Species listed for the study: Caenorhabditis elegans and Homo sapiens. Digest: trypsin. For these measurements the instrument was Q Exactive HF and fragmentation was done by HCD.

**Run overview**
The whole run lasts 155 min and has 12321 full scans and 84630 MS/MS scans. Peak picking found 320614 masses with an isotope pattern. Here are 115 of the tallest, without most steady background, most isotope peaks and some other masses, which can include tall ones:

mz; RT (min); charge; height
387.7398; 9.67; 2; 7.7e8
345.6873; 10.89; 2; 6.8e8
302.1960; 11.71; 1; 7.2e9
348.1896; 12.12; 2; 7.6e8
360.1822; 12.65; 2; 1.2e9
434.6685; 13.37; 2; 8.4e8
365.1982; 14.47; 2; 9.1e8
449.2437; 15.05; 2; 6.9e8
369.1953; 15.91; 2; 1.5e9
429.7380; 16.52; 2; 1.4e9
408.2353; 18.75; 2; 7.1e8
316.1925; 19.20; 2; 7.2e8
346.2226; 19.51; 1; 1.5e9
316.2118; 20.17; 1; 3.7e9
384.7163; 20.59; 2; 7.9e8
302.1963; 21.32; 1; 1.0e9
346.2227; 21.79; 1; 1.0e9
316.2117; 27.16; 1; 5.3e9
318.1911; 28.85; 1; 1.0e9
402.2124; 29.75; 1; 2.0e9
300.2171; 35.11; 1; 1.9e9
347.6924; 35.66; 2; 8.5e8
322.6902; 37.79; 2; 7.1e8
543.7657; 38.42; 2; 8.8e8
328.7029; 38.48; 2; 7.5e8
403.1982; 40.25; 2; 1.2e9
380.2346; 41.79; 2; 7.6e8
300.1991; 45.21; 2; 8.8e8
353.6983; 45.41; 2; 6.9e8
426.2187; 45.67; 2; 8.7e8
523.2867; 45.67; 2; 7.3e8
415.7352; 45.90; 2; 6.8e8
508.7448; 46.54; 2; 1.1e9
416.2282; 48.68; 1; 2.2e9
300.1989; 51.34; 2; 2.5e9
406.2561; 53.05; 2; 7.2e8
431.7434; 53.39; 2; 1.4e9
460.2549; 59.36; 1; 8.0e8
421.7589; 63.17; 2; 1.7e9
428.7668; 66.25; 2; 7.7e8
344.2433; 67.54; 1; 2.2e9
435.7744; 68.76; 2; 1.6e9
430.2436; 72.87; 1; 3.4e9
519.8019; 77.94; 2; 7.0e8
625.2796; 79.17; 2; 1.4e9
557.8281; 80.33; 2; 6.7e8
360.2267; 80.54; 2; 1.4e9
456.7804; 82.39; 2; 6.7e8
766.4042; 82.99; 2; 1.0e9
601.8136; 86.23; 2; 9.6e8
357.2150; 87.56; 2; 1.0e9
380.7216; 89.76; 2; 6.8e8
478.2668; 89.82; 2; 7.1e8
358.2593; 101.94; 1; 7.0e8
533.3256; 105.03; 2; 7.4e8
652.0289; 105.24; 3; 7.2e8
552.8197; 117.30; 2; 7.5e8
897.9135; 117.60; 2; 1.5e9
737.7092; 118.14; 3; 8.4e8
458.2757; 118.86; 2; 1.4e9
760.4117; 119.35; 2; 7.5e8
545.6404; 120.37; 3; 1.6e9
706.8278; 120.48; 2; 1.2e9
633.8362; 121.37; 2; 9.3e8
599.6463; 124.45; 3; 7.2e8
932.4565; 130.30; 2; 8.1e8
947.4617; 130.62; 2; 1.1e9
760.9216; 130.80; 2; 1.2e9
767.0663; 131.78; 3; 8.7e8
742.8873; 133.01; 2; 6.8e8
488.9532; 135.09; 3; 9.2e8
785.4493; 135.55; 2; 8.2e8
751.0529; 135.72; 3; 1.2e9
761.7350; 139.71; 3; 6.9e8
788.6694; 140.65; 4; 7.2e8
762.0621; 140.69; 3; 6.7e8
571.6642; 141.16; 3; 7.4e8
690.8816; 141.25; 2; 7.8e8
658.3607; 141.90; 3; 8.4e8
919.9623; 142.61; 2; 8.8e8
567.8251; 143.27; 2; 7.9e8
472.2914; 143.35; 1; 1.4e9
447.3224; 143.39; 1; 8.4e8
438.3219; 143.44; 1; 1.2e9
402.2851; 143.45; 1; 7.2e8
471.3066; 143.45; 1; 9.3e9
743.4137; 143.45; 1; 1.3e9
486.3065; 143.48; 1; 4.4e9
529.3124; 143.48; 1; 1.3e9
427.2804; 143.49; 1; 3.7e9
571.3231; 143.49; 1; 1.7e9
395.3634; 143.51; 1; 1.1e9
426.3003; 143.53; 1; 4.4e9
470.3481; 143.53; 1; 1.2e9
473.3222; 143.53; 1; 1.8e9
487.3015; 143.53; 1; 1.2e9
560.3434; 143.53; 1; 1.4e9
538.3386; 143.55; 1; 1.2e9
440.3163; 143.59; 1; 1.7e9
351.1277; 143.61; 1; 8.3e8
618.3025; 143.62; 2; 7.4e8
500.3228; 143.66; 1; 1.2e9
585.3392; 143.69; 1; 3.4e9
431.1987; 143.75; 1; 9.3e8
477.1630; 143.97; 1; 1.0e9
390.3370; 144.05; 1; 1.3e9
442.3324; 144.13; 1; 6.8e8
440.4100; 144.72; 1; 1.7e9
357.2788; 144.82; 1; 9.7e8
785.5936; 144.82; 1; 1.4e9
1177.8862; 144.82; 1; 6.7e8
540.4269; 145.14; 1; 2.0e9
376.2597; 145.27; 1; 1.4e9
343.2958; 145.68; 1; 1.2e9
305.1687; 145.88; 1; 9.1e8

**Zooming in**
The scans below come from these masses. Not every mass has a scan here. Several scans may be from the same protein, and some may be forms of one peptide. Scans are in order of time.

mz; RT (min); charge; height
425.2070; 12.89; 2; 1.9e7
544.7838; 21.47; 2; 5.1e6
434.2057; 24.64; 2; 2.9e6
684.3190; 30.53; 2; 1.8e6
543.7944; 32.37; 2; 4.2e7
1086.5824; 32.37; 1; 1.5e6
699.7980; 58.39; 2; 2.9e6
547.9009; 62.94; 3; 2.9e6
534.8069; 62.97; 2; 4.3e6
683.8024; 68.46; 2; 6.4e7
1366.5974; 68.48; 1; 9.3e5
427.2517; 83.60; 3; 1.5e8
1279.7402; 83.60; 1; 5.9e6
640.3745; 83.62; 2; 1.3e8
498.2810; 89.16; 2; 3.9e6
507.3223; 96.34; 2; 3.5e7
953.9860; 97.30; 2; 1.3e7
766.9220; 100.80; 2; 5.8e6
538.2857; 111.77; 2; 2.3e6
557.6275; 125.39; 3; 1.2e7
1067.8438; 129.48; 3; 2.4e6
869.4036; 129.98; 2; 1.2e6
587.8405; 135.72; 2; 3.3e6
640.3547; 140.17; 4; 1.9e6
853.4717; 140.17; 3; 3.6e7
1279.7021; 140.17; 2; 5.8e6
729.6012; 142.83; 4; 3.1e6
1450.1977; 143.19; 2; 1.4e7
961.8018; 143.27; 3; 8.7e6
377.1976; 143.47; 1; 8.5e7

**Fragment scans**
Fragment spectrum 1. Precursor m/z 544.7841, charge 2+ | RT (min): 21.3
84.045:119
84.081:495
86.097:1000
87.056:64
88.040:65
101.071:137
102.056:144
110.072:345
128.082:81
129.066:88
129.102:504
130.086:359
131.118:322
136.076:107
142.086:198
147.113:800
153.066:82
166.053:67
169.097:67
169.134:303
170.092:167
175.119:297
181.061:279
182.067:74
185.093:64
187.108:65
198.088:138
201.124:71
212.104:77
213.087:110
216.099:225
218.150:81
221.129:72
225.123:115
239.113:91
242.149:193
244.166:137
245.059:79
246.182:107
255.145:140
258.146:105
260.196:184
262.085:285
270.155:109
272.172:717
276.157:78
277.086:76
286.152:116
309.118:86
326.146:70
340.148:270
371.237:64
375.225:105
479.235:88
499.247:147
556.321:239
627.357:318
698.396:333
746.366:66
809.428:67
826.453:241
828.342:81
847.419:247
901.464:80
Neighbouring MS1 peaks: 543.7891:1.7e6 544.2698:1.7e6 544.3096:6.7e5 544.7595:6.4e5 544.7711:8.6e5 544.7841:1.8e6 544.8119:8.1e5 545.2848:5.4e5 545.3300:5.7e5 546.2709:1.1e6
Annotated peaks:
m/z 147.113: y1 +K
m/z 276.157: y2 +E
m/z 375.225: y3 +V
m/z 746.366: y6 +NQE
m/z 847.419: y7 +T
m/z 242.149: b2 +LQ
m/z 129.102: y1-18
m/z 130.086: y1-17
m/z 258.146: y2-18
m/z 479.235: y8-18^2
m/z 225.123: b2-17
m/z 84.045: E-18 immonium
m/z 84.081: K-17 immonium
m/z 86.097: L/I immonium
m/z 87.056: N immonium
m/z 101.071: Q immonium
m/z 102.056: E immonium
Best candidate: LQTNQEVEK
Confidence in the match: 95%
Source protein: GPI transamidase component GAB1 (pigu-1, Q22672)

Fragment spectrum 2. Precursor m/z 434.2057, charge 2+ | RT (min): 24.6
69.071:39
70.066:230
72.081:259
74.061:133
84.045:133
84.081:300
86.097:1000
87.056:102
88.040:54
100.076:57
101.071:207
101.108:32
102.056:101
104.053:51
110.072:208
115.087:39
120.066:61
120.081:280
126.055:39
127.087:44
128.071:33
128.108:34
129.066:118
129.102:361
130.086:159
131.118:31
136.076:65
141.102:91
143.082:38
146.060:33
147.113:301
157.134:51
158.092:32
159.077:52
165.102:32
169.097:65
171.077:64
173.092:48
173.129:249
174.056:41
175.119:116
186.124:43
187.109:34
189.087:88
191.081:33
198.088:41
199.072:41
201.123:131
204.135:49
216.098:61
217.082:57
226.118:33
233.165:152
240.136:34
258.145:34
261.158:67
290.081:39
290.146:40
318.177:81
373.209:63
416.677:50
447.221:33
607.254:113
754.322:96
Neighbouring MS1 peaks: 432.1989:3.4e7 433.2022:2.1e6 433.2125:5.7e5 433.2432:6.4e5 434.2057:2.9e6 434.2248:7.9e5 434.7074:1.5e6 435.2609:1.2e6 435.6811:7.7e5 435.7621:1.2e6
Annotated peaks:
m/z 147.113: y1 +K
m/z 318.177: y3 +GN
m/z 447.221: y4 +E
m/z 754.322: y6 +FC[+57.0215]
m/z 261.158: b2 +IF
m/z 607.254: b5 +C[+57.0215]EG
m/z 129.102: y1-18
m/z 130.086: y1-17
m/z 233.165: a2
m/z 84.045: E-18 immonium
m/z 84.081: K-17 immonium
m/z 86.097: L/I immonium
m/z 87.056: N immonium
m/z 101.108: K immonium
m/z 102.056: E immonium
m/z 120.081: F immonium
Best candidate: IFC[+57.0215]EGNK
Confidence in the match: 99%
Source protein: MTOR-associated protein MEAK7 (eak-7, Q21342)

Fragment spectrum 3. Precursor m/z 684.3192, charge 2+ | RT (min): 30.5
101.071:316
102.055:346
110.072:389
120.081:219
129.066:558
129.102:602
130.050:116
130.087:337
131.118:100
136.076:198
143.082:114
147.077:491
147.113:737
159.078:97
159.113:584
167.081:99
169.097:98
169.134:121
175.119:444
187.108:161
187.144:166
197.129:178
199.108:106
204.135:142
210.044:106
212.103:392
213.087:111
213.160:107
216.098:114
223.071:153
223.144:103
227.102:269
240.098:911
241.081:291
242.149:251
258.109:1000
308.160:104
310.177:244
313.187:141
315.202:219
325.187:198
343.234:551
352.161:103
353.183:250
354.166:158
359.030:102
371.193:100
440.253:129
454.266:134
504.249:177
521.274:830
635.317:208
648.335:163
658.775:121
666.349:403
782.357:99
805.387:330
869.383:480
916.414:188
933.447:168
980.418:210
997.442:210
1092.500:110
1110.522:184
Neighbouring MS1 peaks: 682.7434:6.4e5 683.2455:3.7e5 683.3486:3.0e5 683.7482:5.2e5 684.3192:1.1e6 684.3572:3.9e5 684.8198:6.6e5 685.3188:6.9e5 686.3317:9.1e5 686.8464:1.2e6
Annotated peaks:
m/z 147.113: y1 +K
m/z 310.177: y2 +Y
m/z 521.274: y4 +PN
m/z 635.317: y5 +N
m/z 782.357: y6 +M[+15.9949]
m/z 869.383: y7 +S
m/z 997.442: y8 +Q
m/z 1110.522: y9 +I
m/z 258.109: b2 +EQ
m/z 371.193: b3 +I
m/z 129.102: y1-18
m/z 130.087: y1-17
m/z 504.249: y4-17
m/z 805.387: y7-64
m/z 933.447: y8-64
m/z 980.418: y8-17
m/z 240.098: b2-18
m/z 241.081: b2-17
m/z 353.183: b3-18
m/z 354.166: b3-17
m/z 102.055: a1
m/z 212.103: internal NP
m/z 216.098: internal QS
m/z 242.149: internal QI
m/z 101.071: Q immonium
m/z 136.076: Y immonium
Best candidate: EQIQSM[+15.9949]NPNYK
Confidence in the match: 99%
Source protein: Glycogen synthase kinase-3 (gsk-3, Q9U2Q9)

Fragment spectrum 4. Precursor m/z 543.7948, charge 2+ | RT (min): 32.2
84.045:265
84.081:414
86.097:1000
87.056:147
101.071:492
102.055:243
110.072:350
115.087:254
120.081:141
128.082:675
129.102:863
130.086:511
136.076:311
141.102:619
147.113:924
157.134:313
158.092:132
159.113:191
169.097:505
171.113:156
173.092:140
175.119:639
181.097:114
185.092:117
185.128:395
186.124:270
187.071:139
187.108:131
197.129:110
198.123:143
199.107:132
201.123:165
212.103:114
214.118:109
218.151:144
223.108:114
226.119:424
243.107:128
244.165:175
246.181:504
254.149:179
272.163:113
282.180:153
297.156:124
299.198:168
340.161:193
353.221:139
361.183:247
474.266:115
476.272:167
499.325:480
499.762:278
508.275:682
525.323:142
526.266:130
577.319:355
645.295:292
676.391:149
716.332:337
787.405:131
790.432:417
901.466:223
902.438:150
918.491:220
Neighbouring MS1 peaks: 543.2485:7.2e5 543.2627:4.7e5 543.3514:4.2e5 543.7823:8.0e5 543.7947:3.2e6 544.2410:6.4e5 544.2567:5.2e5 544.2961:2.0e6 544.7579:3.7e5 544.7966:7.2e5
Annotated peaks:
m/z 147.113: y1 +K
m/z 246.181: y2 +V
m/z 476.272: y4 +TE
m/z 577.319: y5 +T
m/z 676.391: y6 +V
m/z 790.432: y7 +N
m/z 918.491: y8 +Q
m/z 508.275: y9^2 +P
m/z 169.097: b2 +AP
m/z 297.156: b3 +Q
m/z 129.102: y1-18
m/z 130.086: y1-17
m/z 901.466: y8-17
m/z 499.762: y9-17^2
m/z 141.102: a2
m/z 340.161: internal PQN
m/z 84.045: E-18 immonium
m/z 84.081: K-17 immonium
m/z 87.056: N immonium
m/z 101.071: Q immonium
m/z 102.055: E immonium
Best candidate: APQNVTTEVK
Confidence in the match: 99%
Source protein: Elongation factor 1-alpha (eef-1A.1, P53013)

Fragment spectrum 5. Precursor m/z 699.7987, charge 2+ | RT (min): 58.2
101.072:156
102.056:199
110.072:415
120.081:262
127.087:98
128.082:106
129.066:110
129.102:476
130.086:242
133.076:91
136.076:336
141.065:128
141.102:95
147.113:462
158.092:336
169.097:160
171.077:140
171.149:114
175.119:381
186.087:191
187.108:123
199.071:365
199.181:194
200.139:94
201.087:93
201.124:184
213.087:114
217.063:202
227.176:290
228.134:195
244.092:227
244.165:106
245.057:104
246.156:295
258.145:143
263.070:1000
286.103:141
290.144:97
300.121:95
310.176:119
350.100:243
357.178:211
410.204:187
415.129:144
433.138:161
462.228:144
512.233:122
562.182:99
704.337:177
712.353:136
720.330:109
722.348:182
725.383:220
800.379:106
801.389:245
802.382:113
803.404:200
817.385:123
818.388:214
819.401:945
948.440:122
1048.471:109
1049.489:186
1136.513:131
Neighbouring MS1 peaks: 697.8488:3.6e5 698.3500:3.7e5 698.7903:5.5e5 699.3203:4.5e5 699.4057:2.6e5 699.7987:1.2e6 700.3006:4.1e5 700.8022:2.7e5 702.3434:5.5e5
Annotated peaks:
m/z 175.119: y1 +R
m/z 246.156: y2 +A
m/z 462.228: y4 +SE
m/z 722.348: y6 +P[+15.9949]F
m/z 819.401: y7 +P
m/z 410.204: y7^2
m/z 948.440: y8 +E
m/z 1049.489: y9 +T
m/z 1136.513: y10 +S
m/z 263.070: b2 +M[+15.9949]D
m/z 350.100: b3 +S
m/z 158.092: y1-17
m/z 704.337: y6-18
m/z 801.389: y7-18
m/z 802.382: y7-17
m/z 199.071: b2-64
m/z 245.057: b2-18
m/z 286.103: b3-64
m/z 433.138: b4-18
m/z 562.182: b5-18
m/z 102.056: E immonium
m/z 120.081: F immonium
Best candidate: M[+15.9949]DSTEPP[+15.9949]FSEAR
Confidence in the match: 70%
Source protein: Elongation factor 1-alpha (eef-1A.1, P53013), if the peptide is right

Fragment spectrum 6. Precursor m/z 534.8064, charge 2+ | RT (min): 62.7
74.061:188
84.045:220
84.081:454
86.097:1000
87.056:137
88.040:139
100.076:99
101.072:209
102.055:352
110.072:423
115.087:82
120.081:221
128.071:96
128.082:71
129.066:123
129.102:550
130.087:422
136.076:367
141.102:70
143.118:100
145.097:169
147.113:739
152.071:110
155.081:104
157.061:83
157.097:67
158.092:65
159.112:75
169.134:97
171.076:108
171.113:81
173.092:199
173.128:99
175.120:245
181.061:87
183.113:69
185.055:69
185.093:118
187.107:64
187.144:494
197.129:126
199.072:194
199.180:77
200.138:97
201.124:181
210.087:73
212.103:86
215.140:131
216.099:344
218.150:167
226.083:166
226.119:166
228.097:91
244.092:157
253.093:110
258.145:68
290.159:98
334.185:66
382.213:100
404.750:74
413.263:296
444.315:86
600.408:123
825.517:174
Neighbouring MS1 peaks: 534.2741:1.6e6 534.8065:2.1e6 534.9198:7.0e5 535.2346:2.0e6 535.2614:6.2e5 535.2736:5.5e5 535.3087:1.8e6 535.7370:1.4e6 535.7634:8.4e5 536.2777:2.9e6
Annotated peaks:
m/z 147.113: y1 +K
m/z 218.150: y2 +A
m/z 444.315: y4 +LL
m/z 600.408: y6 +GV
m/z 825.517: y8 +PQ
m/z 413.263: y8^2
m/z 244.092: b2 +NE
m/z 129.102: y1-18
m/z 130.087: y1-17
m/z 200.138: y2-18
m/z 201.124: y2-17
m/z 404.750: y8-17^2
m/z 226.083: b2-18
m/z 87.056: a1
m/z 216.099: a2
m/z 84.045: E-18 immonium
m/z 84.081: K-17 immonium
m/z 86.097: L/I immonium
m/z 101.072: Q immonium
m/z 102.055: E immonium
Best candidate: NEPQGVLLAK
Confidence in the match: 98%
Source protein: MTOR-associated protein MEAK7 (eak-7, Q21342)

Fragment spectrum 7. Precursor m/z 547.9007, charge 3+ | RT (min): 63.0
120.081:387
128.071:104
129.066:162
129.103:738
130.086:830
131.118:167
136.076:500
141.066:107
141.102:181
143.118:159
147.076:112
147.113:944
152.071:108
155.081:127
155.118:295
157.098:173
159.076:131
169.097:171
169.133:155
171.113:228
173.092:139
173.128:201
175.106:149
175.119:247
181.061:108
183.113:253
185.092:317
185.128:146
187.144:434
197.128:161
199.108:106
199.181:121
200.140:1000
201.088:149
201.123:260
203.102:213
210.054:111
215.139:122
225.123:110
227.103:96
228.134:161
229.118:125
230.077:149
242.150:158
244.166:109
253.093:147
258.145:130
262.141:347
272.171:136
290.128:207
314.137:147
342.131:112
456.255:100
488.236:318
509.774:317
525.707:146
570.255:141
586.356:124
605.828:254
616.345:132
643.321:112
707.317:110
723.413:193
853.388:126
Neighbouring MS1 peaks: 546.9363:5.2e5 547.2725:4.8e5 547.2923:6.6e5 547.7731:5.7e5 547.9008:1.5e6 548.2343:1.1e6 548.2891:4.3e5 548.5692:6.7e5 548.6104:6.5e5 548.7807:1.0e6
Annotated peaks:
m/z 147.113: y1 +K
m/z 570.255: y4 +FM[+15.9949]E
m/z 707.317: y5 +H
m/z 228.134: b2 +NI
m/z 129.103: y1-18
m/z 130.086: y1-17
m/z 258.145: y2-18
m/z 643.321: y5-64
m/z 200.140: a2
m/z 120.081: F immonium
m/z 136.076: Y immonium
Best candidate: NINDEDYAHFM[+15.9949]EK
Confidence in the match: 90%
Source protein: MTOR-associated protein MEAK7 (eak-7, Q21342)

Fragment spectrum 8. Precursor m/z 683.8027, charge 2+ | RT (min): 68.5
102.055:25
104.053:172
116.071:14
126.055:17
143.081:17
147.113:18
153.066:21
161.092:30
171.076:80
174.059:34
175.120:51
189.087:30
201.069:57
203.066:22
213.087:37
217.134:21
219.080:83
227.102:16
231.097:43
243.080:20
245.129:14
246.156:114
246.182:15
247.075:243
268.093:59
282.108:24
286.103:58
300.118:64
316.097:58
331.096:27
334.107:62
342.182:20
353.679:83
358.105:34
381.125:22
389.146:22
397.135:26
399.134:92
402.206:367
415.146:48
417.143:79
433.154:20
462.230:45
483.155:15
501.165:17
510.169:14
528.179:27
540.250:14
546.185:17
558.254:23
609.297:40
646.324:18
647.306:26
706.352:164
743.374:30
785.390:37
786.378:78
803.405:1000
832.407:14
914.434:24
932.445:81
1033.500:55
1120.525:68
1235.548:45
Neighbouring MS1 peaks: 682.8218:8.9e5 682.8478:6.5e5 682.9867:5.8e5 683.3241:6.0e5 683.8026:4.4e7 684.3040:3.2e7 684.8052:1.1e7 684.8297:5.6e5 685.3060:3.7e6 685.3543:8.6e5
Annotated peaks:
m/z 175.120: y1 +R
m/z 246.156: y2 +A
m/z 462.230: y4 +SE
m/z 609.297: y5 +F
m/z 706.352: y6 +P
m/z 353.679: y6^2
m/z 803.405: y7 +P
m/z 402.206: y7^2
m/z 932.445: y8 +E
m/z 1033.500: y9 +T
m/z 1120.525: y10 +S
m/z 1235.548: y11 +D
m/z 247.075: b2 +MD
m/z 334.107: b3 +S
m/z 785.390: y7-18
m/z 786.378: y7-17
m/z 914.434: y8-18
m/z 316.097: b3-18
m/z 417.143: b4-18
m/z 546.185: b5-18
m/z 219.080: a2
m/z 161.092: internal ST-28
m/z 171.076: internal ST-18
m/z 189.087: internal ST
m/z 203.066: internal DS
m/z 213.087: internal TE-18
m/z 217.134: internal PF-28
m/z 227.102: internal EP
m/z 231.097: internal TE
m/z 245.129: internal PF
m/z 342.182: internal PPF
m/z 433.154: internal DSTE
m/z 558.254: internal PPFSE
m/z 102.055: E immonium
m/z 104.053: M immonium
Best candidate: MDSTEPPFSEAR
Confidence in the match: 99%
Source protein: Elongation factor 1-alpha (eef-1A.1, P53013)

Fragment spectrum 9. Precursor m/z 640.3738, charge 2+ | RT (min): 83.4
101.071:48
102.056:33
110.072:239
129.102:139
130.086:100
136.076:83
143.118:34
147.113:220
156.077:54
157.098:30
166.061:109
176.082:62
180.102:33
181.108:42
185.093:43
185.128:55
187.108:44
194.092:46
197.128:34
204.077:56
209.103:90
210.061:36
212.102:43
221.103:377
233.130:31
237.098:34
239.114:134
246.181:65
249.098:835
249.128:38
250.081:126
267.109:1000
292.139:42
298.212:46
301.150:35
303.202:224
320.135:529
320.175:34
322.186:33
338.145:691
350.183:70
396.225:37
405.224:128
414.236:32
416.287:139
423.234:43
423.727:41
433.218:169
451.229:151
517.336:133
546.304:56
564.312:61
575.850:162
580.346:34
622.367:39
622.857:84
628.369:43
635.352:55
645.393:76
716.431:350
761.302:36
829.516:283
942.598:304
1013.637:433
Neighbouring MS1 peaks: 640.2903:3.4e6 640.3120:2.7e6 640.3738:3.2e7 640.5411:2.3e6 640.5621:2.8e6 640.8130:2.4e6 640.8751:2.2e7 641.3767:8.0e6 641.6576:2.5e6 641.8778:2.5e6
Annotated peaks:
m/z 147.113: y1 +K
m/z 246.181: y2 +V
m/z 303.202: y3 +G
m/z 416.287: y4 +L
m/z 517.336: y5 +T
m/z 645.393: y6 +Q
m/z 716.431: y7 +A
m/z 829.516: y8 +L
m/z 942.598: y9 +L
m/z 1013.637: y10 +A
m/z 575.850: y11^2 +H
m/z 267.109: b2 +EH
m/z 338.145: b3 +A
m/z 451.229: b4 +L
m/z 564.312: b5 +L
m/z 635.352: b6 +A
m/z 129.102: y1-18
m/z 130.086: y1-17
m/z 628.369: y6-17
m/z 249.098: b2-18
m/z 320.135: b3-18
m/z 433.218: b4-18
m/z 546.304: b5-18
m/z 423.727: b8-18^2
m/z 102.056: a1
m/z 239.114: a2
m/z 423.234: a4
m/z 157.098: internal GV
m/z 181.108: internal HA-28
m/z 185.128: internal AL
m/z 209.103: internal HA
m/z 298.212: internal ALL
m/z 301.150: internal AQT
m/z 322.186: internal HAL
m/z 414.236: internal LAQT
m/z 101.071: Q immonium
m/z 110.072: H immonium
Best candidate: EHALLAQTLGVK
Confidence in the match: 99%
Source protein: Elongation factor 1-alpha (eef-1A.1, P53013)

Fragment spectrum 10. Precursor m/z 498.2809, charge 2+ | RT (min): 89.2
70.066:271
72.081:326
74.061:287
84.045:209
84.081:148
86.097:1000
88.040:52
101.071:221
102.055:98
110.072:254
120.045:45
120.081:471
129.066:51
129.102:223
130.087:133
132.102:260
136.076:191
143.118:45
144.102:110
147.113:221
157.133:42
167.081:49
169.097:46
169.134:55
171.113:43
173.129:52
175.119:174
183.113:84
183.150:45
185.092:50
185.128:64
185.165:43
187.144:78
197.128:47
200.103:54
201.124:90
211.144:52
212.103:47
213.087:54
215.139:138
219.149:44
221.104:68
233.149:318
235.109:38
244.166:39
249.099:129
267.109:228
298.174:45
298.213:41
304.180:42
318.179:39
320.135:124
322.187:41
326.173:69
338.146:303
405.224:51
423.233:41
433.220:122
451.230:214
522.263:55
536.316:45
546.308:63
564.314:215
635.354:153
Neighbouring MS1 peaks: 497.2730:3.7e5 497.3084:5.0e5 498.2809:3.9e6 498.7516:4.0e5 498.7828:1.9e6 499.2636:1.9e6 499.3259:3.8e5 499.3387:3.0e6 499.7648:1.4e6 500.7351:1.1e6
Relative to scan 9, the neutral mass is about 284.19 Da lighter. The peaks in common include scan 9's b2, b3, b4, b5 and b6. Moved by the same mass: that scan's y4 to 132.102 (y1 here), y5 to 233.149 (y2 here).
Annotated peaks:
m/z 132.102: y1 +L
m/z 233.149: y2 +T
m/z 267.109: b2 +EH
m/z 338.146: b3 +A
m/z 451.230: b4 +L
m/z 564.314: b5 +L
m/z 635.354: b6 +A
m/z 318.179: b6^2
m/z 215.139: y2-18
m/z 249.099: b2-18
m/z 320.135: b3-18
m/z 433.220: b4-18
m/z 546.308: b5-18
m/z 102.055: a1
m/z 423.233: a4
m/z 536.316: a5
m/z 157.133: internal AL-28
m/z 185.128: internal AL
m/z 200.103: internal AQ
m/z 298.213: internal ALL
m/z 322.187: internal HAL
m/z 74.061: T immonium
m/z 84.045: E-18 immonium
m/z 86.097: L/I immonium
m/z 101.071: Q immonium
m/z 110.072: H immonium
Best candidate: EHALLAQTL
Confidence in the match: 99%
Source protein: Elongation factor 1-alpha (eef-1A.1, P53013)

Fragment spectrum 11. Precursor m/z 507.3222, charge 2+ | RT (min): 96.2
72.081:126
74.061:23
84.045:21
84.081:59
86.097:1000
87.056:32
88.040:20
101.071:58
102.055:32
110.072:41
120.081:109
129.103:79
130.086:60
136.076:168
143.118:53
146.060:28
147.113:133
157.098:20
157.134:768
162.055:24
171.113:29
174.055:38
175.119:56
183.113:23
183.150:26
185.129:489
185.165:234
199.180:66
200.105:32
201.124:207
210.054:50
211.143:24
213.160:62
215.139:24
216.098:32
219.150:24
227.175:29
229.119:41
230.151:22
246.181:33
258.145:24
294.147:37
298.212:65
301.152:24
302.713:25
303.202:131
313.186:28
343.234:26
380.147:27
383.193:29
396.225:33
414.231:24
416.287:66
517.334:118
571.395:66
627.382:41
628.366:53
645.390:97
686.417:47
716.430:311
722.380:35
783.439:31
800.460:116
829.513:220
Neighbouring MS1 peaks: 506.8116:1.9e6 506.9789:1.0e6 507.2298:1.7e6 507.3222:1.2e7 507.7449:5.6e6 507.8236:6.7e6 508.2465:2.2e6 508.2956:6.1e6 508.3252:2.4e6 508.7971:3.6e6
Relative to scan 9, the neutral mass is about 266.10 Da lighter. Recurring here: scan 9's y1, y2, y3, y4, y5, y6, y7 and y8. Shifted by that mass: that scan's b4 to 185.129 (b2 here), b5 to 298.212 (b3 here).
Annotated peaks:
m/z 147.113: y1 +K
m/z 246.181: y2 +V
m/z 303.202: y3 +G
m/z 416.287: y4 +L
m/z 517.334: y5 +T
m/z 645.390: y6 +Q
m/z 716.430: y7 +A
m/z 829.513: y8 +L
m/z 185.129: b2 +AL
m/z 298.212: b3 +L
m/z 129.103: y1-18
m/z 130.086: y1-17
m/z 627.382: y6-18
m/z 628.366: y6-17
m/z 157.134: a2
m/z 143.118: internal LG-28
m/z 157.098: internal GV
m/z 171.113: internal LG
m/z 199.180: internal LL-28
m/z 200.105: internal AQ
m/z 215.139: internal TL
m/z 227.175: internal LL
m/z 301.152: internal AQT
m/z 313.186: internal LAQ
m/z 414.231: internal LAQT
m/z 72.081: V immonium
m/z 74.061: T immonium
m/z 84.045: Q-17 immonium
m/z 84.081: K-17 immonium
m/z 86.097: L/I immonium
m/z 101.071: Q immonium
Best candidate: ALLAQTLGVK
Confidence in the match: 99%
Source protein: Elongation factor 1-alpha (eef-1A.1, P53013)

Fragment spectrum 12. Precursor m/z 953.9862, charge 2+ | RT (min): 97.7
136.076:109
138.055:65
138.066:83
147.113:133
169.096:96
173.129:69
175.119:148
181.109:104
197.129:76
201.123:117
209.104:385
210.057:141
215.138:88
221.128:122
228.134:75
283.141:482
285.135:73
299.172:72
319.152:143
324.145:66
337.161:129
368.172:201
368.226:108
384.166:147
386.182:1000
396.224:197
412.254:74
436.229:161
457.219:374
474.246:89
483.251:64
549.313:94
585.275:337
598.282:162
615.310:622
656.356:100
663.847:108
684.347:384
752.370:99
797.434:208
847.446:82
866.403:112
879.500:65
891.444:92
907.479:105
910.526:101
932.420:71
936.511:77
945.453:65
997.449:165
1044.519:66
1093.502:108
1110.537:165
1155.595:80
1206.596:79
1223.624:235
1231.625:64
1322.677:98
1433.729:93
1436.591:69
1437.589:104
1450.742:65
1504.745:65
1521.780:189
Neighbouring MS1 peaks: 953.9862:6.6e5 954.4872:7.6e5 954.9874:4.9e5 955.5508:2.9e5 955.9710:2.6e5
Annotated peaks:
m/z 615.310: y6
m/z 752.370: y7 +H
m/z 866.403: y8 +N
m/z 997.449: y9 +M
m/z 1110.537: y10 +I
m/z 1223.624: y11 +I
m/z 1322.677: y12 +V
m/z 1450.742: y13 +Q
m/z 1521.780: y14 +A
m/z 386.182: b3 +TFH
m/z 457.219: b4 +A
m/z 585.275: b5 +Q
m/z 684.347: b6 +V
m/z 797.434: b7 +I
m/z 910.526: b8 +I
m/z 1155.595: b10 +MN
m/z 598.282: y6-17
m/z 1093.502: y10-17
m/z 1206.596: y11-17
m/z 1433.729: y13-17
m/z 1504.745: y14-17
m/z 368.172: b3-18
m/z 221.128: a2
m/z 173.129: internal IS-28
m/z 181.109: internal HA-28
m/z 201.123: internal IS
m/z 209.104: internal HA
m/z 228.134: internal QV
m/z 283.141: internal PGQ
m/z 285.135: internal FH
m/z 299.172: internal AQV
m/z 337.161: internal HAQ
m/z 396.224: internal PGQI
m/z 412.254: internal AQVI
m/z 436.229: internal HAQV
Best candidate: TFHAQVIIMNHPGQISN
Confidence in the match: 98%
Source protein: Elongation factor 1-alpha (eef-1A.1, P53013)

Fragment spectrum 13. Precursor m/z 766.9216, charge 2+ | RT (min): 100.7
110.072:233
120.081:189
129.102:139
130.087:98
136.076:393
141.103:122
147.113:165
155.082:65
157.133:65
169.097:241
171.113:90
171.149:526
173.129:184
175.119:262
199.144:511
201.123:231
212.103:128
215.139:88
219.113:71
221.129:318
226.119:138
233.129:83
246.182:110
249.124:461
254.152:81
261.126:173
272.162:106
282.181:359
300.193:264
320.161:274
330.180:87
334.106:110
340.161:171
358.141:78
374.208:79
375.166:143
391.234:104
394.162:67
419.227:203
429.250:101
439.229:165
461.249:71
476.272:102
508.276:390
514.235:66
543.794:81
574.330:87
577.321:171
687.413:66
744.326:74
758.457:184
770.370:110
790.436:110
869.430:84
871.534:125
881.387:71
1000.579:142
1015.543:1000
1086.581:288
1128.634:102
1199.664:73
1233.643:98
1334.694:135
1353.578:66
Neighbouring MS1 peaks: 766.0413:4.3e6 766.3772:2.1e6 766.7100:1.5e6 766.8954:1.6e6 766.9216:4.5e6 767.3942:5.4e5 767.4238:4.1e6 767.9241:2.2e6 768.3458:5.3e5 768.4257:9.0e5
Relative to scan 4, this peptide measures about 446.25 Da heavier. The peaks in common include scan 4's y1, y2, y4, y5, y7 and y9^2.
Annotated peaks:
m/z 147.113: y1 +K
m/z 246.182: y2 +V
m/z 476.272: y4 +TE
m/z 577.321: y5 +T
m/z 790.436: y7 +NV
m/z 1015.543: y9 +PQ
m/z 508.276: y9^2
m/z 1086.581: y10 +A
m/z 543.794: y10^2
m/z 1233.643: y11 +F
m/z 1334.694: y12 +T
m/z 199.144: b2 +VV
m/z 300.193: b3 +T
m/z 129.102: y1-18
m/z 130.087: y1-17
m/z 282.181: b3-18
m/z 429.250: b4-18
m/z 171.149: a2
m/z 141.103: internal AP-28
m/z 169.097: internal AP
m/z 173.129: internal VT-28
m/z 201.123: internal VT
m/z 219.113: internal FA
m/z 221.129: internal TF-28
m/z 226.119: internal PQ
m/z 249.124: internal TF
m/z 320.161: internal TFA
m/z 340.161: internal PQN
m/z 419.227: internal VTFA
m/z 439.229: internal PQNV
m/z 120.081: F immonium
Best candidate: VVTFAPQNVTTEVK
Confidence in the match: 99%
Source protein: Elongation factor 1-alpha (eef-1A.1, P53013)

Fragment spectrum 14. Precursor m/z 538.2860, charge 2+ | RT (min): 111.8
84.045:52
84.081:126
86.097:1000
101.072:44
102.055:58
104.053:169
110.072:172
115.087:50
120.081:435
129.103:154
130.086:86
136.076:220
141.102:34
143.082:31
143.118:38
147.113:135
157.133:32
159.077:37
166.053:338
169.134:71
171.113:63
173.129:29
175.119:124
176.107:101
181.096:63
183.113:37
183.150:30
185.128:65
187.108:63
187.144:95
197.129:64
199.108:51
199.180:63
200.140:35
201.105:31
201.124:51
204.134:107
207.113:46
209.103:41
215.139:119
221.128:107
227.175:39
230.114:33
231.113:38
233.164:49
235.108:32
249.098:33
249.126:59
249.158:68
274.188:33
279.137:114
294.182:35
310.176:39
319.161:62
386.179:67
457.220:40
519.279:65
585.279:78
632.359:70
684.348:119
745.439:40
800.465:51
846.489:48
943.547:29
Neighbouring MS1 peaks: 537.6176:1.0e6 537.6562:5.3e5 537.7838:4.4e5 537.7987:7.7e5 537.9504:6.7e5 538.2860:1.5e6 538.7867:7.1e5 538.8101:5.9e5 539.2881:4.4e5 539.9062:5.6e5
Against scan 12, this peptide measures about 831.40 Da lighter. Shared peaks include scan 12's b3, b4, b5 and b6. Moved by the same mass: scan 12's y9 to 166.053 (y1 here), y10 to 279.137 (y2 here).
Annotated peaks:
m/z 166.053: y1 +M[+15.9949]
m/z 279.137: y2 +I
m/z 249.126: b2 +TF
m/z 386.179: b3 +H
m/z 457.220: b4 +A
m/z 585.279: b5 +Q
m/z 684.348: b6 +V
m/z 102.055: y1-64
m/z 215.139: y2-64
m/z 231.113: b2-18
m/z 221.128: a2
m/z 199.180: internal II-28
m/z 209.103: internal HA
m/z 227.175: internal II
m/z 84.045: Q-17 immonium
m/z 86.097: L/I immonium
m/z 101.072: Q immonium
m/z 104.053: M immonium
m/z 110.072: H immonium
m/z 120.081: F immonium
Best candidate: TFHAQVIIM[+15.9949]
Confidence in the match: 99%
Source protein: Elongation factor 1-alpha (eef-1A.1, P53013)

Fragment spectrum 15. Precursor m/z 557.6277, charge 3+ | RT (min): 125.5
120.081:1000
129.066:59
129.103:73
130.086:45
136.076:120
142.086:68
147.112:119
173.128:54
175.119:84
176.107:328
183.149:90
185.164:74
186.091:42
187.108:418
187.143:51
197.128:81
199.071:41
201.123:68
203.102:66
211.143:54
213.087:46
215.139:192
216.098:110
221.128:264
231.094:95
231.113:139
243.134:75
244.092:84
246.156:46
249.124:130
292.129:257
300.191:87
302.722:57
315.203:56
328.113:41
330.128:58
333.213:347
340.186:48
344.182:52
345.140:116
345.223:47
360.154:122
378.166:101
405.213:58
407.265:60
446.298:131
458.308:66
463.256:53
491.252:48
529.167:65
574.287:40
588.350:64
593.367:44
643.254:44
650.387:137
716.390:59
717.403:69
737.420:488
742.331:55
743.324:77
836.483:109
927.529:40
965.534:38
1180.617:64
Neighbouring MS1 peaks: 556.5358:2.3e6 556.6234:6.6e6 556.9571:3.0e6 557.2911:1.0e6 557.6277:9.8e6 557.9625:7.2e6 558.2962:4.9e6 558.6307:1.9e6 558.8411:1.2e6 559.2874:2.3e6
Annotated peaks:
m/z 147.112: y1 +K
m/z 333.213: y2 +K[+58.0055]
m/z 446.298: y3 +I
m/z 593.367: y4 +F
m/z 650.387: y5 +G
m/z 737.420: y6 +S
m/z 836.483: y7 +V
m/z 965.534: y8 +E
m/z 1180.617: y10 +TN
m/z 249.124: b2 +FT
m/z 378.166: b3 +E
m/z 491.252: b4 +I
m/z 129.103: y1-18
m/z 130.086: y1-17
m/z 315.203: y2-18
m/z 215.139: y3-17^2
m/z 231.113: b2-18
m/z 360.154: b3-18
m/z 574.287: b5-18
m/z 221.128: a2
m/z 463.256: a4
m/z 187.108: internal VS
m/z 216.098: internal TN
m/z 243.134: internal EI
m/z 244.092: internal NE
m/z 292.129: internal SGF
m/z 300.191: internal IK[+58.0055]
m/z 344.182: internal TEI
m/z 345.140: internal TNE
m/z 405.213: internal SGFI
m/z 120.081: F immonium
Best candidate: FTEITNEVSGFIK[+58.0055]K
Confidence in the match: 75%
Source protein: Elongation factor 1-alpha (eef-1A.1, P53013), if the peptide is right

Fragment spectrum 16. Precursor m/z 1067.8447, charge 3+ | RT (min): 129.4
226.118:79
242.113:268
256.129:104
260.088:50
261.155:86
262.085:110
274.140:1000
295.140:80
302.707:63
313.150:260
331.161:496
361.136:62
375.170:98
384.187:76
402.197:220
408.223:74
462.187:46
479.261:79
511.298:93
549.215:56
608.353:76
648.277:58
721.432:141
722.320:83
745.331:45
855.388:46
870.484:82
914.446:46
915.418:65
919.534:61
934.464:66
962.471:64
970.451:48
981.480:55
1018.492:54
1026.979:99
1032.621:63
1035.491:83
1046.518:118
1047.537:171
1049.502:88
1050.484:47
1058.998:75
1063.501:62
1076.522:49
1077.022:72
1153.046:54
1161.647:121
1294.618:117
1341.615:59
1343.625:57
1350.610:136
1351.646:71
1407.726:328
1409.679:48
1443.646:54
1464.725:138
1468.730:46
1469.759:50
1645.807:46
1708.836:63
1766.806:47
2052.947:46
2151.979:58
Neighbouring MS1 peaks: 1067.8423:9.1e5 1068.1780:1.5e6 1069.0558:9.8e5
Annotated peaks:
m/z 274.140: y3 +PSA
m/z 331.161: y4 +G
m/z 402.197: y5 +A
m/z 511.298: b5
m/z 608.353: b6 +P
m/z 721.432: b7 +L
m/z 919.534: b9 +PT
m/z 1032.621: b10 +L
m/z 1161.647: b11 +E
m/z 1407.726: b13 +MD
m/z 1708.836: b16 +GPM[+15.9949]
m/z 962.471: b19^2 +GTG
m/z 2052.947: b20 +E
m/z 1026.979: b20^2
m/z 1076.522: b21^2 +V
m/z 1350.610: b27^2
m/z 256.129: y3-18
m/z 313.150: y4-18
m/z 384.187: y5-18
m/z 1443.646: y30-17^2
m/z 1341.615: b27-18^2
m/z 226.118: internal AGP
m/z 242.113: internal PSG
m/z 260.088: internal SGD
m/z 361.136: internal TSGD
m/z 1077.022: b21^2 M+1
Best candidate: LPSGRPLPTLEMDGPM[+15.9949]GTGEVSTTSGDVAGPSA selected as M+1
Confidence in the match: 85%
Other contenders: LPSGRPLPTLEMDGP[+15.9949]MGTGEVSTTSGDVAGPSA selected as M+1 (prob. 15%)
Source protein: Glycogen synthase kinase-3 (gsk-3, Q9U2Q9)

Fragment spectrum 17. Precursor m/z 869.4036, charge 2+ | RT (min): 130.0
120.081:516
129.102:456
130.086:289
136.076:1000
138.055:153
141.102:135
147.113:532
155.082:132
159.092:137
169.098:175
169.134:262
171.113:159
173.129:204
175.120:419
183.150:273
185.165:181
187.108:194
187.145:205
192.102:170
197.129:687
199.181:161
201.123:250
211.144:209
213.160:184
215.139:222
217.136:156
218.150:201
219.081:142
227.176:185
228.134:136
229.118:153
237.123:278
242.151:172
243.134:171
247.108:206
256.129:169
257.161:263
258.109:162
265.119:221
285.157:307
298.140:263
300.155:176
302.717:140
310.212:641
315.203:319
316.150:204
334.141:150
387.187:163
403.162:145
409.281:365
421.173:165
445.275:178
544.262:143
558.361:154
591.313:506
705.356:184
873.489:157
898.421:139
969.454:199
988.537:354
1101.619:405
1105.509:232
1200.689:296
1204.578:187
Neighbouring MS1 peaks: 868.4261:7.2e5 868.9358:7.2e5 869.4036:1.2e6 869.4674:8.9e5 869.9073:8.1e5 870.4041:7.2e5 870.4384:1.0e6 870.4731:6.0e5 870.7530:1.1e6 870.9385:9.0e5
Annotated peaks:
m/z 147.113: y1 +K
m/z 218.150: y2 +A
m/z 591.313: y5 +PFE
m/z 705.356: y6 +N
m/z 1105.509: y10
m/z 1204.578: y11 +V
m/z 316.150: b3 +DSI
m/z 387.187: b4 +A
m/z 129.102: y1-18
m/z 130.086: y1-17
m/z 201.123: y2-17
m/z 298.140: b3-18
m/z 969.454: b10-64
m/z 285.157: internal GLN
m/z 120.081: F immonium
Best candidate: DSIAM[+15.9949]VDDGLNPFEAK
Confidence in the match: 95%
Source protein: GPI transamidase component GAB1 (pigu-1, Q22672)

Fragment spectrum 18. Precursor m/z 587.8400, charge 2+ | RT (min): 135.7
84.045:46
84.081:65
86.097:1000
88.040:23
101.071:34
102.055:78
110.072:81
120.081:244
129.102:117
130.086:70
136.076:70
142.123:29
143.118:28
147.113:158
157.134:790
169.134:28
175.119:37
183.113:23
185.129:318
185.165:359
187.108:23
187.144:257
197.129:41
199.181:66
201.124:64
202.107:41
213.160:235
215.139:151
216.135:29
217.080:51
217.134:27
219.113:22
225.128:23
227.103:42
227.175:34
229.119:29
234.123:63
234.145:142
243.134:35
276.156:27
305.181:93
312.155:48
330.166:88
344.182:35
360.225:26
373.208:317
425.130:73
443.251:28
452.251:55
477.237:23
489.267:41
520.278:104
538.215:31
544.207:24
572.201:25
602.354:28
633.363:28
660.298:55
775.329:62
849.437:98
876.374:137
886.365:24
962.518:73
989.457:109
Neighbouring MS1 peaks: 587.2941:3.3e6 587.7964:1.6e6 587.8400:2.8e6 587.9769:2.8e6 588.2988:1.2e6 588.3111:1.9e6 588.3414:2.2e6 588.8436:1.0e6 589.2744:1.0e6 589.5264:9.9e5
Annotated peaks:
m/z 147.113: y1 +K
m/z 276.156: y2 +E
m/z 373.208: y3 +P
m/z 520.278: y4 +F
m/z 633.363: y5 +I
m/z 849.437: y7 +SE
m/z 962.518: y8 +L
m/z 213.160: b2 +VL
m/z 129.102: y1-18
m/z 130.086: y1-17
m/z 185.165: a2
m/z 183.113: internal LS-18
m/z 199.181: internal LL-28
m/z 201.124: internal LS
m/z 215.139: internal EI-28
m/z 227.103: internal PE
m/z 227.175: internal LL
m/z 243.134: internal EI
m/z 312.155: internal LSE-18
m/z 330.166: internal LSE
m/z 443.251: internal LLSE
m/z 477.237: internal SEIF
m/z 84.045: E-18 immonium
m/z 84.081: K-17 immonium
m/z 86.097: L/I immonium
m/z 102.055: E immonium
m/z 120.081: F immonium
Best candidate: VLLSEIFPEK
Confidence in the match: 99%
Source protein: 2-(3-amino-3-carboxypropyl)histidine synthase subunit 1 (dph-1, P49958)

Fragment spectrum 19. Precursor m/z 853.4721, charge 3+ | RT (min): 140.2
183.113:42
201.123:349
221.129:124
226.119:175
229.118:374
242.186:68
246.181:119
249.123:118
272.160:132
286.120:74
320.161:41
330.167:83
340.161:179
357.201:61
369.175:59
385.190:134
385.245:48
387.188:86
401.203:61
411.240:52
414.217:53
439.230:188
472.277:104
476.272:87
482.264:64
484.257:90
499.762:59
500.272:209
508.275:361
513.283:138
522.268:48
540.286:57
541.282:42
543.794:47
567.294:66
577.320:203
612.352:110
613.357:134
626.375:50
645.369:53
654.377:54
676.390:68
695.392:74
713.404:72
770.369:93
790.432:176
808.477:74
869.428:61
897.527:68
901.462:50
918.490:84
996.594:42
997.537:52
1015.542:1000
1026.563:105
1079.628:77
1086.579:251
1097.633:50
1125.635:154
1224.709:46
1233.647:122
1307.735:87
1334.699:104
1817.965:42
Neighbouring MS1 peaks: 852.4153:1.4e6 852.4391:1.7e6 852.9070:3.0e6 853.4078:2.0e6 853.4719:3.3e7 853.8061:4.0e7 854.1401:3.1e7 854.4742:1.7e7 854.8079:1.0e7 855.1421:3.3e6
Compared with scan 13, this peptide measures about 1025.57 Da heavier. The peaks in common include that scan's y5, y7, y9, y9^2, y10, y10^2, y11 and y12. Moved by the same mass: scan 13's b2 to 1224.709 (b12 here).
Annotated peaks:
m/z 246.181: y2 +VK
m/z 476.272: y4 +TE
m/z 577.320: y5 +T
m/z 676.390: y6 +V
m/z 790.432: y7 +N
m/z 918.490: y8 +Q
m/z 1015.542: y9 +P
m/z 508.275: y9^2
m/z 1086.579: y10 +A
m/z 543.794: y10^2
m/z 1233.647: y11 +F
m/z 1334.699: y12 +T
m/z 1817.965: y17
m/z 229.118: b2 +VE
m/z 330.167: b3 +T
m/z 387.188: b4 +G
m/z 500.272: b5 +I
m/z 613.357: b6 +I
m/z 1026.563: b10
m/z 1125.635: b11 +V
m/z 1224.709: b12 +V
m/z 901.462: y8-17
m/z 997.537: y9-18
m/z 499.762: y9-17^2
m/z 369.175: b4-18
m/z 482.264: b5-18
m/z 411.240: b8-17^2
m/z 1307.735: b13-18
m/z 654.377: b13-18^2
m/z 201.123: a2
m/z 472.277: a5
m/z 1097.633: a11
m/z 221.129: internal TF-28
m/z 226.119: internal PQ
m/z 242.186: internal IK
m/z 249.123: internal TF
m/z 272.160: internal TGI
m/z 286.120: internal PGM
m/z 320.161: internal TFA
m/z 340.161: internal PQN
m/z 385.190: internal PGMV
m/z 385.245: internal TGII
m/z 401.203: internal ETGI
m/z 414.217: internal KPGM
m/z 439.230: internal PQNV
m/z 484.257: internal PGMVV
Best candidate: VETGIIKPGMVVTFAPQNVTTEVK
Confidence in the match: 99%
Source protein: Elongation factor 1-alpha (eef-1A.1, P53013)

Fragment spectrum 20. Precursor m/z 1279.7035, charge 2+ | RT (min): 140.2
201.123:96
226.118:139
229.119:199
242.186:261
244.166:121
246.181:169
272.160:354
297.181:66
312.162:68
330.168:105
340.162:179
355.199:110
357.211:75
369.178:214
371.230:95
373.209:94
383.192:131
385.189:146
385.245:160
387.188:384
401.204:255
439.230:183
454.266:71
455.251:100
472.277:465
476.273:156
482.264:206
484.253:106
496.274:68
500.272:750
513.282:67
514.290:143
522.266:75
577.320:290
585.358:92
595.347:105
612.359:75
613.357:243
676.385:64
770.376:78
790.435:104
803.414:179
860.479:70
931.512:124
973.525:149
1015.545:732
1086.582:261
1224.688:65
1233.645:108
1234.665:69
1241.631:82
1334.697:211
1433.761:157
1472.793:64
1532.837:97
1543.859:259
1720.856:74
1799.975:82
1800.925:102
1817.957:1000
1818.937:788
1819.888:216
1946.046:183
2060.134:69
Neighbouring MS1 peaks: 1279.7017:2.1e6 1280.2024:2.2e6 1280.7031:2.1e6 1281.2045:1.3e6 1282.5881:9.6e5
The same neutral mass as scan 19, at another charge and at about the same time. The peaks in common include that scan's y5, y6, y7, y9, y10, y11, y12 and y17.
Annotated peaks:
m/z 246.181: y2 +VK
m/z 476.273: y4 +TE
m/z 577.320: y5 +T
m/z 676.385: y6 +V
m/z 790.435: y7 +N
m/z 1015.545: y9 +PQ
m/z 1086.582: y10 +A
m/z 1233.645: y11 +F
m/z 1334.697: y12 +T
m/z 1433.761: y13 +V
m/z 1532.837: y14 +V
m/z 1817.957: y17 +PGM
m/z 1946.046: y18 +K
m/z 973.525: y18^2
m/z 229.119: b2 +VE
m/z 330.168: b3 +T
m/z 387.188: b4 +G
m/z 500.272: b5 +I
m/z 613.357: b6 +I
m/z 1543.859: b15
m/z 357.211: y3-18
m/z 1800.925: y17-17
m/z 369.178: b4-18
m/z 482.264: b5-18
m/z 595.347: b6-18
m/z 201.123: a2
m/z 472.277: a5
m/z 585.358: a6
m/z 226.118: internal PQ
m/z 242.186: internal IK
m/z 272.160: internal TGI
m/z 340.162: internal PQN
m/z 385.189: internal PGMV
m/z 385.245: internal TGII
m/z 401.204: internal ETGI
m/z 439.230: internal PQNV
Best candidate: VETGIIKPGMVVTFAPQNVTTEVK
Confidence in the match: 99%
Source protein: Elongation factor 1-alpha (eef-1A.1, P53013)

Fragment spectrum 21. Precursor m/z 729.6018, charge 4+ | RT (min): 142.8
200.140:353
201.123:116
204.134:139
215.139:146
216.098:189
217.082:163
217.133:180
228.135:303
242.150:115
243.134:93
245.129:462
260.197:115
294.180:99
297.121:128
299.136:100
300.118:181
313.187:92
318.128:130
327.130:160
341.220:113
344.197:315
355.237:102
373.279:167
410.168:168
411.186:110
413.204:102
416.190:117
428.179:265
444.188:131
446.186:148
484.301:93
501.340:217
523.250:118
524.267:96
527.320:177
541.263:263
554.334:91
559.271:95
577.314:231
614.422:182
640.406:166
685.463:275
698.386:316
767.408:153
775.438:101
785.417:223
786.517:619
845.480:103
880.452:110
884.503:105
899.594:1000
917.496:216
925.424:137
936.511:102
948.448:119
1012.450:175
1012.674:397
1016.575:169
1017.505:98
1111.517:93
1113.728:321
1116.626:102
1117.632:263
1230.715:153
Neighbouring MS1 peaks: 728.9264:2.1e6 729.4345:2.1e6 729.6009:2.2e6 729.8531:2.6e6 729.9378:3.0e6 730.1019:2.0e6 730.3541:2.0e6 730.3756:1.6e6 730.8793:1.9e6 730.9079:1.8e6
Annotated peaks:
m/z 294.180: y2 +FK
m/z 577.314: y4 +PW
m/z 925.424: y7 +SNM[+15.9949]
m/z 1012.450: y8 +S
m/z 1111.517: y9 +V
m/z 411.186: y6-17^2
m/z 948.448: y8-64
Best candidate: AVPFVPISGFNGDNM[+15.9949]LEVSSNM[+15.9949]PWFK
Confidence in the match: 60%
Source protein: Elongation factor 1-alpha (eef-1A.1, P53013), if the peptide is right

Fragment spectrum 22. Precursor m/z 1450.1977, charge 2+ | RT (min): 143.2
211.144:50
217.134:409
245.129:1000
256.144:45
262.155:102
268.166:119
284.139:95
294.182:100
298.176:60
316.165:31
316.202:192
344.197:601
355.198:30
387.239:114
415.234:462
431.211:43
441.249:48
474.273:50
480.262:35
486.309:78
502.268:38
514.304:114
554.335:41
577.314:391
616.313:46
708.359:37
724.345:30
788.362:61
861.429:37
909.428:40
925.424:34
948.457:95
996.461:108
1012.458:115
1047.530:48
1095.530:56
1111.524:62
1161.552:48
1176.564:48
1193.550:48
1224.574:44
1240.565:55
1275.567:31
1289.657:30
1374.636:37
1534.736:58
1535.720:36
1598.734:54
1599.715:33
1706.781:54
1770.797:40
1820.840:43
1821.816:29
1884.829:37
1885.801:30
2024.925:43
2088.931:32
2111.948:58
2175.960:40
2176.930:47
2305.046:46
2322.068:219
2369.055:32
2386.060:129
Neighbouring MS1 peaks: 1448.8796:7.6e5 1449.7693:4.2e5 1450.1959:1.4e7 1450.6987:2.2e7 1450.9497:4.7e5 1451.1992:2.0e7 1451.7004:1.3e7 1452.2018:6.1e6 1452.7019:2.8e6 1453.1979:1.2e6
Annotated peaks:
m/z 294.182: y2 +FK
m/z 480.262: y3 +W
m/z 577.314: y4 +P
m/z 708.359: y5 +M
m/z 909.428: y7 +SN
m/z 996.461: y8 +S
m/z 1095.530: y9 +V
m/z 1224.574: y10 +E
m/z 1598.734: y13 +NM[+15.9949]L
m/z 1770.797: y15 +GD
m/z 1884.829: y16 +N
m/z 2088.931: y18 +GF
m/z 2175.960: y19 +S
m/z 1193.550: y21^2 +PI
m/z 268.166: b3 +AVP
m/z 415.234: b4 +F
m/z 514.304: b5 +V
m/z 1534.736: y13-64
m/z 1706.781: y15-64
m/z 1820.840: y16-64
m/z 2024.925: y18-64
m/z 2111.948: y19-64
m/z 2369.055: y21-17
m/z 1161.552: y21-64^2
m/z 2305.046: b22-18
m/z 387.239: a4
m/z 486.309: a5
m/z 298.176: internal PIS
m/z 344.197: internal VPF
m/z 355.198: internal PISG
m/z 431.211: internal PWF
m/z 441.249: internal PFVP
m/z 502.268: internal PISGF
m/z 554.335: internal PFVPI
m/z 616.313: internal PISGFN
Best candidate: AVPFVPISGFNGDNM[+15.9949]LEVSSNMPWFK
Confidence in the match: 65%
Other contenders: AVPFVPISGFNGDNMLEVSSNM[+15.9949]PWFK (prob. 35%)
Source protein: Elongation factor 1-alpha (eef-1A.1, P53013)

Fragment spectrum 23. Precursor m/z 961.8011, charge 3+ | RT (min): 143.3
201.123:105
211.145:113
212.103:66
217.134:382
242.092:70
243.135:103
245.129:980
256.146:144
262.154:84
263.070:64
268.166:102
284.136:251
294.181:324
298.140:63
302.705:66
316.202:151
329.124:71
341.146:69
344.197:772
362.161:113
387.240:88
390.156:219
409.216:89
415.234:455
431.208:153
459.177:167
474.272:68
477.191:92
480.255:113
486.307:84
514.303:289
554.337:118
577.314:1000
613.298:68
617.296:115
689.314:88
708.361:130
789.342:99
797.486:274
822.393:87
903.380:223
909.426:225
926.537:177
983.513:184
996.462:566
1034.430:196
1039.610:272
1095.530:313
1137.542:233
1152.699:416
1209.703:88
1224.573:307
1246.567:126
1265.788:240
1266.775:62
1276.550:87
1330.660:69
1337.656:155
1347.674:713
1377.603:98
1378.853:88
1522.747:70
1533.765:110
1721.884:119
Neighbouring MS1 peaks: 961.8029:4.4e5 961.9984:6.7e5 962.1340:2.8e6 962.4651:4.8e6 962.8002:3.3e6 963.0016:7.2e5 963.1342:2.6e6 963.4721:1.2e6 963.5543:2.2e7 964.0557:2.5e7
Annotated peaks:
m/z 294.181: y2 +FK
m/z 480.255: y3 +W
m/z 577.314: y4 +P
m/z 708.361: y5 +M
m/z 822.393: y6 +N
m/z 909.426: y7 +S
m/z 996.462: y8 +S
m/z 1095.530: y9 +V
m/z 1224.573: y10 +E
m/z 1337.656: y11 +L
m/z 268.166: b3 +AVP
m/z 415.234: b4 +F
m/z 514.303: b5 +V
m/z 387.240: a4
m/z 486.307: a5
m/z 344.197: internal VPF
m/z 431.208: internal PWF
m/z 554.337: internal PFVPI
Best candidate: AVPFVPISGFNGDNMLEVSSNMPWFK
Confidence in the match: 99%
Source protein: Elongation factor 1-alpha (eef-1A.1, P53013)

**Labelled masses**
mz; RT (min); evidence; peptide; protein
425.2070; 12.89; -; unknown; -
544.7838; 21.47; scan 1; LQTNQEVEK; pigu-1
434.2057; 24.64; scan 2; IFC[+57.0215]EGNK; eak-7
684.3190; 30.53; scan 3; EQIQSM[+15.9949]NPNYK; gsk-3
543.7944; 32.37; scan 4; APQNVTTEVK; eef-1A.1
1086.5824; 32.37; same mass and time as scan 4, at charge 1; APQNVTTEVK; eef-1A.1
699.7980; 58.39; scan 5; M[+15.9949]DSTEPP[+15.9949]FSEAR (uncertain); eef-1A.1, if the peptide is right
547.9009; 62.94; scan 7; NINDEDYAHFM[+15.9949]EK; eak-7
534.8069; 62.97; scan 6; NEPQGVLLAK; eak-7
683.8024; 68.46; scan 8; MDSTEPPFSEAR; eef-1A.1
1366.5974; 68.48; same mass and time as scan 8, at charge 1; MDSTEPPFSEAR; eef-1A.1
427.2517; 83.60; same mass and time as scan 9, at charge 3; EHALLAQTLGVK; eef-1A.1
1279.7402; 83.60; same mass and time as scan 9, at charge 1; EHALLAQTLGVK; eef-1A.1
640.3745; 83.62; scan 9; EHALLAQTLGVK; eef-1A.1
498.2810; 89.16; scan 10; EHALLAQTL; eef-1A.1
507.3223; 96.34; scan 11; ALLAQTLGVK; eef-1A.1
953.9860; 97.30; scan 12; TFHAQVIIMNHPGQISN; eef-1A.1
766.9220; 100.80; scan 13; VVTFAPQNVTTEVK; eef-1A.1
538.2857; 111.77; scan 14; TFHAQVIIM[+15.9949]; eef-1A.1
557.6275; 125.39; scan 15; FTEITNEVSGFIK[+58.0055]K (uncertain); eef-1A.1, if the peptide is right
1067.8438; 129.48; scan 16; LPSGRPLPTLEMDGPM[+15.9949]GTGEVSTTSGDVAGPSA selected as M+1 (site uncertain); gsk-3
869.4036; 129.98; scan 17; DSIAM[+15.9949]VDDGLNPFEAK; pigu-1
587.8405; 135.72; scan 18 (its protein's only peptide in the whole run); VLLSEIFPEK; dph-1 (rests on one peptide)
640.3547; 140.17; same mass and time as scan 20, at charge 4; VETGIIKPGMVVTFAPQNVTTEVK; eef-1A.1
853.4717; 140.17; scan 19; VETGIIKPGMVVTFAPQNVTTEVK; eef-1A.1
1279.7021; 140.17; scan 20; VETGIIKPGMVVTFAPQNVTTEVK; eef-1A.1
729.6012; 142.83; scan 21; AVPFVPISGFNGDNM[+15.9949]LEVSSNM[+15.9949]PWFK (uncertain); eef-1A.1, if the peptide is right
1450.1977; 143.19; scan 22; AVPFVPISGFNGDNM[+15.9949]LEVSSNMPWFK (site uncertain); eef-1A.1
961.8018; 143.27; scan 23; AVPFVPISGFNGDNMLEVSSNMPWFK; eef-1A.1
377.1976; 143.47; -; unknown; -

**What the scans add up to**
- Scans 1 and 17: 2 peptides of GPI transamidase component GAB1 (pigu-1, Q22672). These scans cover residues 7-15 and 65-80 of its 421 residues.
- Scans 2, 6 and 7: 3 peptides of MTOR-associated protein MEAK7 (eak-7, Q21342). These scans cover residues 13-25, 63-72 and 110-116 of its 399 residues.
- Scans 3 and 16: 2 peptides of Glycogen synthase kinase-3 (gsk-3, Q9U2Q9). These scans cover residues 259-269 and 330-362 of its 362 residues.
- Scans 4, 8, 9, 10, 11, 12, 13, 14, 19, 20, 22 and 23: 10 peptides of Elongation factor 1-alpha (eef-1A.1, P53013). These scans cover residues 135-146, 155-166, 187-212, 267-290 and 339-355 of its 463 residues. Scans 5, 15 and 21 may belong here too.